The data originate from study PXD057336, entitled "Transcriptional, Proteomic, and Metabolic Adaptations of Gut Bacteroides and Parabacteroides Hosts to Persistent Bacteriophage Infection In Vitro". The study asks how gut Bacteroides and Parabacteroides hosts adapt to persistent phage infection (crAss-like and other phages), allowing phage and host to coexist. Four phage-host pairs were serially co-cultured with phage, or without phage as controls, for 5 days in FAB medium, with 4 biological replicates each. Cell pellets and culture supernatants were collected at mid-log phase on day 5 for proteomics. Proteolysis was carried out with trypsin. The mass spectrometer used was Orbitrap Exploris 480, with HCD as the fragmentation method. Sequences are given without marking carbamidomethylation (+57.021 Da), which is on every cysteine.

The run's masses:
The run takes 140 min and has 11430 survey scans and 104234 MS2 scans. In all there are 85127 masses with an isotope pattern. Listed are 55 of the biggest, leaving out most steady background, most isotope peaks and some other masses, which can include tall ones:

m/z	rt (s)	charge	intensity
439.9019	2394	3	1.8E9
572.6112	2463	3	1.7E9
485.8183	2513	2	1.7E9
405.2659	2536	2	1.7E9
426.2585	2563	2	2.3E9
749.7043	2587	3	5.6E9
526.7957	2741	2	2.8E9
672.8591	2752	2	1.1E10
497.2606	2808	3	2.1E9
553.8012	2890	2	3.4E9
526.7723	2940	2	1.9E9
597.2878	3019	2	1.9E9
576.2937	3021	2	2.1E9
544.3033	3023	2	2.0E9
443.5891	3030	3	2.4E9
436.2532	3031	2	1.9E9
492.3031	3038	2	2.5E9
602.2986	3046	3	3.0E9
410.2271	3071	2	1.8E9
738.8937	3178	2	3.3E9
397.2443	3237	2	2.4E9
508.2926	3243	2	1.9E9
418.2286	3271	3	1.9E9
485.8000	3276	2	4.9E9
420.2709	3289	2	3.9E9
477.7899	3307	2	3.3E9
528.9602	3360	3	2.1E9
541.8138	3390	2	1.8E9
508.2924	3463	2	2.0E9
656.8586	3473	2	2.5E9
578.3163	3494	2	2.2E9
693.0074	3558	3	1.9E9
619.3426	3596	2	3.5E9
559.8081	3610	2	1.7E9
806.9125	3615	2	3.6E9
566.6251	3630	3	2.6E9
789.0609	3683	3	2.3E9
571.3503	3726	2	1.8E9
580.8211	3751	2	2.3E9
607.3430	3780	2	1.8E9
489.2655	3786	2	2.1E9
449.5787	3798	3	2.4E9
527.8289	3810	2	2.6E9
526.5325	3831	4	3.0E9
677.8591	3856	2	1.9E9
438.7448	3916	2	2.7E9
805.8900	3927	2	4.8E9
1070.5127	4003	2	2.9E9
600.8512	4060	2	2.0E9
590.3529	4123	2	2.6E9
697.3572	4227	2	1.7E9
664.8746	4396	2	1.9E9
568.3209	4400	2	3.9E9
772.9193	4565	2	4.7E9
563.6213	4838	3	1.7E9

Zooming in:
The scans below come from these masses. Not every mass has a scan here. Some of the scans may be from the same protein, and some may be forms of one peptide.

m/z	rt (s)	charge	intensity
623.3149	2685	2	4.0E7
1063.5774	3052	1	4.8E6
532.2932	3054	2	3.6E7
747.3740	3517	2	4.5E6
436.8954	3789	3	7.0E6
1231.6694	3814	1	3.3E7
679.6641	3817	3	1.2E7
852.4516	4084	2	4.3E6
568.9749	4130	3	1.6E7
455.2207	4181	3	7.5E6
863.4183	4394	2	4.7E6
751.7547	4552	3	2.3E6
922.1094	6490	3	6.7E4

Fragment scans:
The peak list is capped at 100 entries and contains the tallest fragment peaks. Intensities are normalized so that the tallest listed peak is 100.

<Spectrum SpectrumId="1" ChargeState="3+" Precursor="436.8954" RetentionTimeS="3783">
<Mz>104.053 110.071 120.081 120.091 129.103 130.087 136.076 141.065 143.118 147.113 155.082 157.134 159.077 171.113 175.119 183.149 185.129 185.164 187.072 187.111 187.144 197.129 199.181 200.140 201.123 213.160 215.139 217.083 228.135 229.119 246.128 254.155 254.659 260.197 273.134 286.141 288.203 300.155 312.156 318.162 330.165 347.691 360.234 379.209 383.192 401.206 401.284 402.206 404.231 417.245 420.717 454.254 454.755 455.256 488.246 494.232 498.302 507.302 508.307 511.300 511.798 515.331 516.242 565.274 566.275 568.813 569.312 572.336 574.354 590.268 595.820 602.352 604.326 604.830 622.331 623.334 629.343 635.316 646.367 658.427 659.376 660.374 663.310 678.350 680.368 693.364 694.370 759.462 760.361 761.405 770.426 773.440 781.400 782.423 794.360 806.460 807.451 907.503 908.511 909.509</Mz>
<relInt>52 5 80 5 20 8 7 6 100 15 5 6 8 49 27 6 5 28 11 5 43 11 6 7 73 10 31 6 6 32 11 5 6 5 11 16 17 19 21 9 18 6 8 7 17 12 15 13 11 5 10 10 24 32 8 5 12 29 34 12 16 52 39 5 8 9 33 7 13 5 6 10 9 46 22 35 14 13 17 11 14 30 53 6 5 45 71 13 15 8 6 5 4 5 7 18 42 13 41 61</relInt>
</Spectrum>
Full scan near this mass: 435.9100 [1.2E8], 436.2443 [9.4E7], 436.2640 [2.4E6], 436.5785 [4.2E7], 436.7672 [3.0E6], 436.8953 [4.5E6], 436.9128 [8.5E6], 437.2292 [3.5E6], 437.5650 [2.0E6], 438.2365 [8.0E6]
Fragment annotation: imm F at 120.081; b5 at 663.310; imm M at 104.053; y4 at 515.331; b4 at 516.242; y1 at 175.119; y2 at 288.203; y5 at 646.367; y3 at 401.284; y5-17 at 629.343; a5 at 635.316; y4-17 at 498.302; a4 at 488.246
Match: TREEFMNLIR (0.99)
Probably mixed in: VADITLADFGRK (3+, m/z 435.91): y1 at 147.113; b2 at 171.113; b3 at 286.141; y3 at 360.234; y4 at 507.302; y5 at 622.331; y6 at 693.364; y8 at 907.503

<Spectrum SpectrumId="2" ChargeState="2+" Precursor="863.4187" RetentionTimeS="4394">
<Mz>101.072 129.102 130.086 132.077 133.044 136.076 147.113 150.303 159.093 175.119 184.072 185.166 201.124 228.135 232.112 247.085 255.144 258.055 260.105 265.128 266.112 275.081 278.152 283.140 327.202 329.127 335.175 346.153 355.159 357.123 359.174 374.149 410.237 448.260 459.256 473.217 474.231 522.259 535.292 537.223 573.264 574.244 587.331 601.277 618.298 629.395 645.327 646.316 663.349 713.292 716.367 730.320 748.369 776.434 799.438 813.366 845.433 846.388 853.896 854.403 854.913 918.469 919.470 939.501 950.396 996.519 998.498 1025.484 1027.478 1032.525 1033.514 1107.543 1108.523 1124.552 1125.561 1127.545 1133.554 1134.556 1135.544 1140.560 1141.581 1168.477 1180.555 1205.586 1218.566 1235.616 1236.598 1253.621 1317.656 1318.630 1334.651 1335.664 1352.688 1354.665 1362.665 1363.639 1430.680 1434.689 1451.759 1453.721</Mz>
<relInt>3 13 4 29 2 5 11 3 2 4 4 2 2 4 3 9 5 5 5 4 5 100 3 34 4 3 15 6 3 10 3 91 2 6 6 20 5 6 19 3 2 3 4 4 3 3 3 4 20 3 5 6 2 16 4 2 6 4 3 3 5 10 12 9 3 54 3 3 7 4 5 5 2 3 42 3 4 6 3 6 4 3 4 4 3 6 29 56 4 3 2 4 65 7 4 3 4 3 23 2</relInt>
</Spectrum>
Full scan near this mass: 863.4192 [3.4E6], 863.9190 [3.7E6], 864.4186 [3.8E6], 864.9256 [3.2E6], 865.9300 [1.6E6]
Fragment annotation: b2 at 275.081; b3 at 374.149; y12 at 1352.688; y11 at 1253.621; y9 at 996.519; y10 at 1125.561; y11-17 at 1236.598; y13 at 1451.759; b4 at 473.217; y6 at 663.349; y5 at 535.292; y7 at 776.434; y3 at 335.175; y1-18 at 129.102; y1 at 147.113; b3-17 at 357.123; a2 at 247.085; y8 at 939.501; y4 at 448.260; b6 at 730.320; a3 at 346.153; y11-18 at 1235.616; precursor-17^2 at 854.913; CV internal at 260.105; y10-18 at 1107.543; imm Y at 136.076; b2-17 at 258.055; VQ internal at 228.135; VVQ internal at 327.202; b5 at 601.277; y1-17 at 130.086; y12-17 at 1335.664; b13-18 at 1430.680; CVV internal at 359.174; b6-17 at 713.292; CV-28 internal at 232.112; y2 at 278.152; b8 at 950.396; imm Q at 101.072; imm C(cam) at 133.044; SL internal at 201.124
Match: NCVVQEGYIQSLGMK (0.99)

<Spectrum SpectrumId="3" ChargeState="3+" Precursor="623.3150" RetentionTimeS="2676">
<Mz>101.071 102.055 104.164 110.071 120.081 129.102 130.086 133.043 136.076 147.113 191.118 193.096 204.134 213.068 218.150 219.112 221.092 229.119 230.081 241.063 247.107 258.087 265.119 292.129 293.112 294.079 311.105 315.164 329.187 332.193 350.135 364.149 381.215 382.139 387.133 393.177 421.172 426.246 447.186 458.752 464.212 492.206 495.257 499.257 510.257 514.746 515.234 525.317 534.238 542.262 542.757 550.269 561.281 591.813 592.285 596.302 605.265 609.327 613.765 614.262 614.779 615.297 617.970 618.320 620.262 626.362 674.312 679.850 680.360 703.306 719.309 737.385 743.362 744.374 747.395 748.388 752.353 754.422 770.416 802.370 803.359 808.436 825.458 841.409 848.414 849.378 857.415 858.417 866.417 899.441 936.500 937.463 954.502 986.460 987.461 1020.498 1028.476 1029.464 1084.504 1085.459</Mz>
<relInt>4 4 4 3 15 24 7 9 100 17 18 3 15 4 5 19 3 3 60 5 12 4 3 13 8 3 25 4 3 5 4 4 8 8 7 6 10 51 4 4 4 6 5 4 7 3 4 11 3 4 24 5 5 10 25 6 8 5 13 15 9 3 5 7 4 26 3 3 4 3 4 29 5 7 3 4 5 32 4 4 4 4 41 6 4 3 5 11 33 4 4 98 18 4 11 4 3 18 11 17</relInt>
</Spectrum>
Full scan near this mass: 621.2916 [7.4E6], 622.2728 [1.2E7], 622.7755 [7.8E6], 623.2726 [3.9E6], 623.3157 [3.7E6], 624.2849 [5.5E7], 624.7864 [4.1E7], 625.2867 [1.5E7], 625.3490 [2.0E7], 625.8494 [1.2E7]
Fragment annotation: none made
Match: no confident match
Seems to contain ions of: YM(ox)AEGAVEYAK (2+, m/z 624.28): y1 at 147.113; y2 at 218.150; b2 at 311.105; y3 at 381.215; y4 at 510.257; y5 at 609.327; y6 at 680.360; y7 at 737.385; y9 at 937.463; y10 at 1084.504

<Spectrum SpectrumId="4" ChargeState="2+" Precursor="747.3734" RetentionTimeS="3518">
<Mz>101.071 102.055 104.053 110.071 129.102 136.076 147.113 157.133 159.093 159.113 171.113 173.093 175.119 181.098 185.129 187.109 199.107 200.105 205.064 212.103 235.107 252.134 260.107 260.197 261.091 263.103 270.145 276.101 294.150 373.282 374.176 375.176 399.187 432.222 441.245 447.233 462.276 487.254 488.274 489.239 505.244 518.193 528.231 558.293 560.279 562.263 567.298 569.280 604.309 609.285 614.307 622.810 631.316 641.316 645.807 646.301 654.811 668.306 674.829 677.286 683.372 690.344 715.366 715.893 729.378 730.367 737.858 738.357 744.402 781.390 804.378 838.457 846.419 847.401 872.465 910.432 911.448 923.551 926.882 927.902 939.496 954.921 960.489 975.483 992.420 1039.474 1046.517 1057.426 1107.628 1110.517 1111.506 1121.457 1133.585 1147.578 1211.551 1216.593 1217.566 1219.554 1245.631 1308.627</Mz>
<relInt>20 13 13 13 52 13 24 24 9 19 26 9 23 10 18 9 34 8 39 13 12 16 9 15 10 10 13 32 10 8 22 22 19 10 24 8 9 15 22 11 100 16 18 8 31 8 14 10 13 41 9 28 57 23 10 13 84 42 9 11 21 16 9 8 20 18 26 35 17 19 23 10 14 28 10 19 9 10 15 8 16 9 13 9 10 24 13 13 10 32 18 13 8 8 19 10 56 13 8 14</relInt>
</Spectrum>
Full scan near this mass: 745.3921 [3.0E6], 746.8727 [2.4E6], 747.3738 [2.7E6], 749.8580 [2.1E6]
Fragment annotation: y4 at 505.244; y11^2 at 654.811; y1-18 at 129.102; y5 at 668.306; precursor-17^2 at 738.357; y9 at 1110.517; y11-64^2 at 622.810; precursor-18^2 at 737.858; y1 at 147.113; y4-64 at 441.245; a2 at 157.133; y8 at 1039.474; PTAEEL internal at 641.316; y7 at 910.432; y6 at 781.390; y10 at 1211.551; PTAE internal at 399.187; PTAEE internal at 528.231; b2 at 185.129; APT-18 internal at 252.134; y11-17^2 at 646.301; y9-64 at 1046.517; imm Y at 136.076; APT internal at 270.145; imm M at 104.053; imm E at 102.055; y5-64 at 604.309; y2 at 294.150; y11-18^2 at 645.807; y8-64 at 975.483
Match: LAPTAEELYPNM(ox)K at M+1 (0.99)

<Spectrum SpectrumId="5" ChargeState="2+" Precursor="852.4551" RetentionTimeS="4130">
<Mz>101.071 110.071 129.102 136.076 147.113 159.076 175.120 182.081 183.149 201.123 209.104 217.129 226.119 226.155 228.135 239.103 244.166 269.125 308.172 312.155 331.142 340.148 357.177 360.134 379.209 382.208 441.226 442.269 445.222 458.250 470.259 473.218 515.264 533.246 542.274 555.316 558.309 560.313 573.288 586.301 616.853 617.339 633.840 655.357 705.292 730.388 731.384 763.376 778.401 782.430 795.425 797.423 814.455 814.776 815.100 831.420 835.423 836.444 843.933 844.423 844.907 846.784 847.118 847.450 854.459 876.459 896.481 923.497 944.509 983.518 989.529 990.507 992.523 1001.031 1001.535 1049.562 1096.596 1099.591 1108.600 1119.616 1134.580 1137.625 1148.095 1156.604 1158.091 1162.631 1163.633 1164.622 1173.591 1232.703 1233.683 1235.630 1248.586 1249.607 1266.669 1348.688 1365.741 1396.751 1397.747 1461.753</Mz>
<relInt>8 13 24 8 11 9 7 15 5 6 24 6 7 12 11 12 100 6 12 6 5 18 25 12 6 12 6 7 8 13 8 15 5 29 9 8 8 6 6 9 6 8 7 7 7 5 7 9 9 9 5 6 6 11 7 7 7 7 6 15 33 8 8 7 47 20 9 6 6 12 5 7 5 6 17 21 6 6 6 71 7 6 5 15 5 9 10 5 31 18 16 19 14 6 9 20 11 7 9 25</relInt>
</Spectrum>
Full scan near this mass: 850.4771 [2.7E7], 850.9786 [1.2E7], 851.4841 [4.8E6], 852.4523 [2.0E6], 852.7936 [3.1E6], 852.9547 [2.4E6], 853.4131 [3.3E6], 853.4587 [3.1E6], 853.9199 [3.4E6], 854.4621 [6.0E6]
Fragment annotation: b2 at 209.104; y1-18 at 129.102; y10 at 1049.562; imm H at 110.071; b3 at 308.172; y1 at 147.113; b5 at 542.274; y13+i at 1397.747; imm Y at 136.076; b6 at 655.357; y13 at 1396.751; b4 at 379.209
Match: AHVAYIPNGYITGLSK (0.90)
Probably mixed in: RFNDGDTITVEPWR (2+, m/z 853.42): y1 at 175.120; y3 at 458.250; b4 at 533.246; b6 at 705.292; y10 at 1173.591; b11 at 1248.586

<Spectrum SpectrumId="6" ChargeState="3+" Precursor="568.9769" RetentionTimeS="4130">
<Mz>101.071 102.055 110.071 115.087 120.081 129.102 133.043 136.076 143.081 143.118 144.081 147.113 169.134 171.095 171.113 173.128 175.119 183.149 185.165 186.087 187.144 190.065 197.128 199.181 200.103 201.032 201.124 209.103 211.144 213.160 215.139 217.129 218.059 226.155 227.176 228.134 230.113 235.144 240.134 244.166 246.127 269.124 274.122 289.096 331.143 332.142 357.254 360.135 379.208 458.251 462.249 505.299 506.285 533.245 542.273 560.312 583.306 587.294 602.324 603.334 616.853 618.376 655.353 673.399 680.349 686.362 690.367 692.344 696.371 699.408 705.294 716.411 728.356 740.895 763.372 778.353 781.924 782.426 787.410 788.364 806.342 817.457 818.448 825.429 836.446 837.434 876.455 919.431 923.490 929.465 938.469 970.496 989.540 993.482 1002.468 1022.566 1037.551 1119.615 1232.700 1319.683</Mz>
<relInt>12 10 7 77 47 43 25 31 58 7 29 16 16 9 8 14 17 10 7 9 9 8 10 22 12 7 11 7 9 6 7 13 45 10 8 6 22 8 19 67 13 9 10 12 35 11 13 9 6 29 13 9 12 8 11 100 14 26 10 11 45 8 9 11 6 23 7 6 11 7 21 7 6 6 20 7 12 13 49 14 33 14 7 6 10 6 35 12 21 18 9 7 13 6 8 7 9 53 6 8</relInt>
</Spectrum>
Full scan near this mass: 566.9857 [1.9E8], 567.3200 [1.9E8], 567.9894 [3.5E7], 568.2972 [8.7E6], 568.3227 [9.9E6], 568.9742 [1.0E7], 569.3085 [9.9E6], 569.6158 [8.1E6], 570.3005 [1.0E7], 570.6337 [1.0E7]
Fragment annotation: y1-18 at 129.102; imm Y at 136.076; y1 at 147.113; b5 at 542.273; b6 at 655.353; y5 at 505.299; y6 at 618.376; y13-17^2 at 690.367; imm H at 110.071; b2 at 209.103; b4 at 379.208
Match: AHVAYIPNGYITGLSK at M+1 (0.75)

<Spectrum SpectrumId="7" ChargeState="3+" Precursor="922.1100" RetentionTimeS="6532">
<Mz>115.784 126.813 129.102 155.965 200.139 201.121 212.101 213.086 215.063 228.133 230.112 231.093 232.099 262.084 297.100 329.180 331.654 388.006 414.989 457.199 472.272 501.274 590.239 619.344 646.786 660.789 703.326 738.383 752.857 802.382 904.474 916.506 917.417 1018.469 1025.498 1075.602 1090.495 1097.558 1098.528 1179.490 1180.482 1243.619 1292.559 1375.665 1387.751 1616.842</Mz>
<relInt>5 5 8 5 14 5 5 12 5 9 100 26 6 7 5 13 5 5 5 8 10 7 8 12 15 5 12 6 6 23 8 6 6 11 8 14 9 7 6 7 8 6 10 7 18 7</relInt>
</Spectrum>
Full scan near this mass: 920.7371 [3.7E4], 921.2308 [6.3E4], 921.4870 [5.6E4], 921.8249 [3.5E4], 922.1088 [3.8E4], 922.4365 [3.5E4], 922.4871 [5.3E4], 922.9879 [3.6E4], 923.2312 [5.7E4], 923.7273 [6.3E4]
Fragment annotation: none made
Match: unknown

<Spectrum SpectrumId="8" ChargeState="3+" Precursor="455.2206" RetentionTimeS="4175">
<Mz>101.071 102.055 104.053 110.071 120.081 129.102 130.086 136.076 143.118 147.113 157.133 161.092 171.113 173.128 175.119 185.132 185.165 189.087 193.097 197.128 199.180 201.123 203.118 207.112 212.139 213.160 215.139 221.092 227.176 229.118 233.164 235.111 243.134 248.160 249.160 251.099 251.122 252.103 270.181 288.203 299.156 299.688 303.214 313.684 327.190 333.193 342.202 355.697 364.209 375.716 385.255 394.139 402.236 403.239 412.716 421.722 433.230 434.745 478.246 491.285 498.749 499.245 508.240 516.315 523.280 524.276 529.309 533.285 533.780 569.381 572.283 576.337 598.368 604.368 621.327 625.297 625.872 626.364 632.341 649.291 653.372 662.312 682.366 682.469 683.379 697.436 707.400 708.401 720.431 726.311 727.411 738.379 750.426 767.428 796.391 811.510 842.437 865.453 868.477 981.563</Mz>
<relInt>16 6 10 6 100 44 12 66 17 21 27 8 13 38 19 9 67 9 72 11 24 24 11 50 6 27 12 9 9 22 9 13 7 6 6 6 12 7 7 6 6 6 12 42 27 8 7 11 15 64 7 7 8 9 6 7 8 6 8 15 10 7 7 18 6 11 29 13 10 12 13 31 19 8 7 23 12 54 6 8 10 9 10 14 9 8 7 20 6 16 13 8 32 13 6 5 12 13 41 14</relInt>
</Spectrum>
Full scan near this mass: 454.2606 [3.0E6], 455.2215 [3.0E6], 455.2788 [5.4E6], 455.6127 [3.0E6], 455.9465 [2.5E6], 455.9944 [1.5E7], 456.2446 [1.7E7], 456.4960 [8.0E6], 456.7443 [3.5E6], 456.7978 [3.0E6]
Fragment annotation: imm F at 120.081; a2 at 193.097; imm Y at 136.076; y6^2 at 375.716; y6 at 750.426; y5^2 at 327.190; y1 at 175.119; y4 at 516.315; y9^2 at 572.283; y7 at 865.453; imm M at 104.053; y8^2 at 498.749; y5 at 653.372; b2 at 221.092; y7^2 at 433.230; EVL internal at 342.202; y2 at 288.203; imm E at 102.055; imm H at 110.071
Match: GYFMDPHEVLR (0.99)
Probably mixed in: LVGLITYKDITK (3+, m/z 455.28): y1 at 147.113; b2 at 213.160; y2 at 248.160; b3 at 270.181; y5 at 604.368; y6 at 767.428; y7 at 868.477; y8 at 981.563

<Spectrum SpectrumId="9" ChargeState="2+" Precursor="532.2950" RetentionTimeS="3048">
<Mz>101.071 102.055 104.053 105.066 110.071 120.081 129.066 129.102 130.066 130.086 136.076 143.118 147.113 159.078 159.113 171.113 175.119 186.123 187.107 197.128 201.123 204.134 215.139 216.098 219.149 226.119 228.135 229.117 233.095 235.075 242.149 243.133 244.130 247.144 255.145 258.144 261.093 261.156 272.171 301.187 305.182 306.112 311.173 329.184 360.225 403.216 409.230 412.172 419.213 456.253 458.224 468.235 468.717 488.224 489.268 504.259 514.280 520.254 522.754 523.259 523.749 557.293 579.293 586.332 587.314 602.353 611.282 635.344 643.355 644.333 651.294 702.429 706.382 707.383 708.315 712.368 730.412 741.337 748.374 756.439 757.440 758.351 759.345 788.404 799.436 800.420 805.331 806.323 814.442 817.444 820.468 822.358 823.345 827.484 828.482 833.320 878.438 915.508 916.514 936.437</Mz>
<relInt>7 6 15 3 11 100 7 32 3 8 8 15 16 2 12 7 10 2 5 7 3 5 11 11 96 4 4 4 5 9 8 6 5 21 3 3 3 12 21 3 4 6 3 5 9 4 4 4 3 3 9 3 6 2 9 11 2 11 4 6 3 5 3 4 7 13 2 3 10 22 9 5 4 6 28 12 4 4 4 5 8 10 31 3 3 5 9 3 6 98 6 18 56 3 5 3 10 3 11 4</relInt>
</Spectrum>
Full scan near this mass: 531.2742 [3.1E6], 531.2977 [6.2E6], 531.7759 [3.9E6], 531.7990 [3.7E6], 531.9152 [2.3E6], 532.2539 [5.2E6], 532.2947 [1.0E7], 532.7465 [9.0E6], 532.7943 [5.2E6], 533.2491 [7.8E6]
Fragment annotation: imm F at 120.081; y7 at 817.444; a2 at 219.149; y1-18 at 129.102; b2 at 247.144; y1 at 147.113; y5 at 602.353; y2 at 261.156; y8 at 916.514; SQLE internal at 458.224; y4 at 489.268; y3 at 360.225; y1-17 at 130.086; imm Q at 101.071; imm E at 102.055; y7-17 at 800.420; SQL internal at 329.184; y2-17 at 244.130; y6 at 730.412; y7^2 at 409.230; y7-18 at 799.436; SQL-18 internal at 311.173
Match: FVSQLEVNK (0.99)
Probably mixed in: AGLNGMTM(ox)PR (2+, m/z 532.25): b2 at 129.066; y1 at 175.119; b3 at 242.149; y2 at 272.171; y4 at 520.254; y5 at 651.294; y6 at 708.315; y7 at 822.358

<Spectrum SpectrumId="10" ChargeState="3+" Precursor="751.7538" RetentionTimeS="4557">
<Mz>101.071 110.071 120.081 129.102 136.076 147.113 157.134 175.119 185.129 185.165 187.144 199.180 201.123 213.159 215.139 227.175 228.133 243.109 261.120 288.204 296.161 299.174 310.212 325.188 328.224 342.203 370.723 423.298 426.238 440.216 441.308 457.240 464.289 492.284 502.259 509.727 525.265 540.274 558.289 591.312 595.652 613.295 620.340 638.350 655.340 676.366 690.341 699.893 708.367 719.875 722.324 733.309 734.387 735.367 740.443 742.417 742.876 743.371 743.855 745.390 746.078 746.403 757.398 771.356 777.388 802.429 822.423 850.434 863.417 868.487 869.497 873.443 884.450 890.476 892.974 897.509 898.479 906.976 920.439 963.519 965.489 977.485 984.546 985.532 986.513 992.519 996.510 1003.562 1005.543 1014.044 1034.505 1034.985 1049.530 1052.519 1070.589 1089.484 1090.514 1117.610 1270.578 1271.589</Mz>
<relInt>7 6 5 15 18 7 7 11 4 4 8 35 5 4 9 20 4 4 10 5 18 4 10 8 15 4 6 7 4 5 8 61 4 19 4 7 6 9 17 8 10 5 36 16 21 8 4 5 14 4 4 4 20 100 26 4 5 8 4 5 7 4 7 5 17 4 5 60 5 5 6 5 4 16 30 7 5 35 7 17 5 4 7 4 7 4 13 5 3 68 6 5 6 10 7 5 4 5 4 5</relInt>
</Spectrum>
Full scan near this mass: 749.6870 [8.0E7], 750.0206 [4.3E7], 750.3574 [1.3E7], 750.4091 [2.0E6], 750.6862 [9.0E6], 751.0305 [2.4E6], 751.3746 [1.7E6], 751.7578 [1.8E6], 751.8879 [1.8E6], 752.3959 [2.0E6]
Fragment annotation: y18^2 at 1014.044; y15^2 at 850.434; y16^2 at 906.976; a2 at 199.180; b2 at 227.175; y17^2 at 963.519; b3 at 328.224; y1 at 175.119; b3-18 at 310.212; y18^3 at 676.366; b4 at 441.308; y19^2 at 1070.589; b4-18 at 423.298; precursor-17^3 at 746.078; y13^2 at 757.398; y12^2 at 699.893; y4 at 502.259
Match: IITLLGEDAEREGLLKTPER (0.90)
Probably mixed in: AGEQNLLWSSEIR (2+, m/z 751.88): y2 at 288.204; y5 at 591.312; b6 at 613.295; y6 at 777.388; y7 at 890.476; y8 at 1003.562

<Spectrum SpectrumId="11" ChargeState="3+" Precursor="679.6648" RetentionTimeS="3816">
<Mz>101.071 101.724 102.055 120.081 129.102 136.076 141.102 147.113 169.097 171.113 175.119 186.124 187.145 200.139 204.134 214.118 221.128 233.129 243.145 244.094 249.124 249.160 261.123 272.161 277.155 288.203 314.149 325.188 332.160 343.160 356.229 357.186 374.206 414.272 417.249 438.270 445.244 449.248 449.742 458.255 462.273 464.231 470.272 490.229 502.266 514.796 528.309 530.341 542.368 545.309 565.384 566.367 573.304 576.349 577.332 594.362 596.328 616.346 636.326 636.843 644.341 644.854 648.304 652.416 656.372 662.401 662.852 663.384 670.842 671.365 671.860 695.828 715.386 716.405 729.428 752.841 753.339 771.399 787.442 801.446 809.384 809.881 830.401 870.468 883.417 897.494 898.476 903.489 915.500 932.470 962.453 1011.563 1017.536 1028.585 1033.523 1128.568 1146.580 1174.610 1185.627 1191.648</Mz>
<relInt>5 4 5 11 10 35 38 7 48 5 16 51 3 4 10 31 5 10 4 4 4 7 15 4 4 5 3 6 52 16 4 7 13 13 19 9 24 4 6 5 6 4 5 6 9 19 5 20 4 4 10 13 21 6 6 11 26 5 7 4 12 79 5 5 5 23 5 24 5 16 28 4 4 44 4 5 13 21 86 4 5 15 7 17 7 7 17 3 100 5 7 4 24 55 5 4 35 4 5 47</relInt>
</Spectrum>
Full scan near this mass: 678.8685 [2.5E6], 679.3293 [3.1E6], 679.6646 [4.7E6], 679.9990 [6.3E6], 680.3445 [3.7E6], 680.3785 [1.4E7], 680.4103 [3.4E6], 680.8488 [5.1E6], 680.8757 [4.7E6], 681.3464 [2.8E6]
Fragment annotation: none made
Match: unidentified
Seems to contain ions of: NVEFVDQNPIGK (2+, m/z 680.35): y1 at 147.113; y2 at 204.134; b2 at 214.118; b3 at 343.160; y4 at 414.272; b4 at 490.229; y6 at 656.372; y7 at 771.399; y8 at 870.468; y9 at 1017.536; y10 at 1146.580

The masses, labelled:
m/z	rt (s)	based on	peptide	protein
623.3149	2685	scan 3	unassigned	-
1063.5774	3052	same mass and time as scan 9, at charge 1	FVSQLEVNK	NusB/RsmB/TIM44 domain-containing protein (A0A6N2XF11)
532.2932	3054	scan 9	FVSQLEVNK	NusB/RsmB/TIM44 domain-containing protein (A0A6N2XF11)
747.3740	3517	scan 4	LAPTAEELYPNM(ox)K at M+1	NusB/RsmB/TIM44 domain-containing protein (A0A6N2XF11)
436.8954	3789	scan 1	TREEFMNLIR	folE
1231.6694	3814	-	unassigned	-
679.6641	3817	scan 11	unassigned	-
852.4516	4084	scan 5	AHVAYIPNGYITGLSK	folE
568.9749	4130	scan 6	AHVAYIPNGYITGLSK at M+1 (uncertain)	folE, if the peptide is right
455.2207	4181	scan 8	GYFMDPHEVLR	folE
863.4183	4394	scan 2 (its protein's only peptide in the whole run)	NCVVQEGYIQSLGMK	Endoglucanase C307 (A0A6N2WYU1) (rests on one peptide)
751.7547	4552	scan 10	IITLLGEDAEREGLLKTPER	folE
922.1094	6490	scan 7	unassigned	-

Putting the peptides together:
- Scans 1, 5, 8 and 10: 4 peptides of GTP cyclohydrolase 1 (folE, A0A139LST1, Bacteroides intestinalis). These scans cover residues 22-41, 52-62, 96-111 and 183-192 of its 197 residues. Scan 6 may belong here too.
- Scans 4 and 9: 2 peptides of NusB/RsmB/TIM44 domain-containing protein (BILFYP9_04673, A0A6N2XF11, Bacteroides intestinalis). These scans cover residues 91-103 and 109-117 of its 330 residues.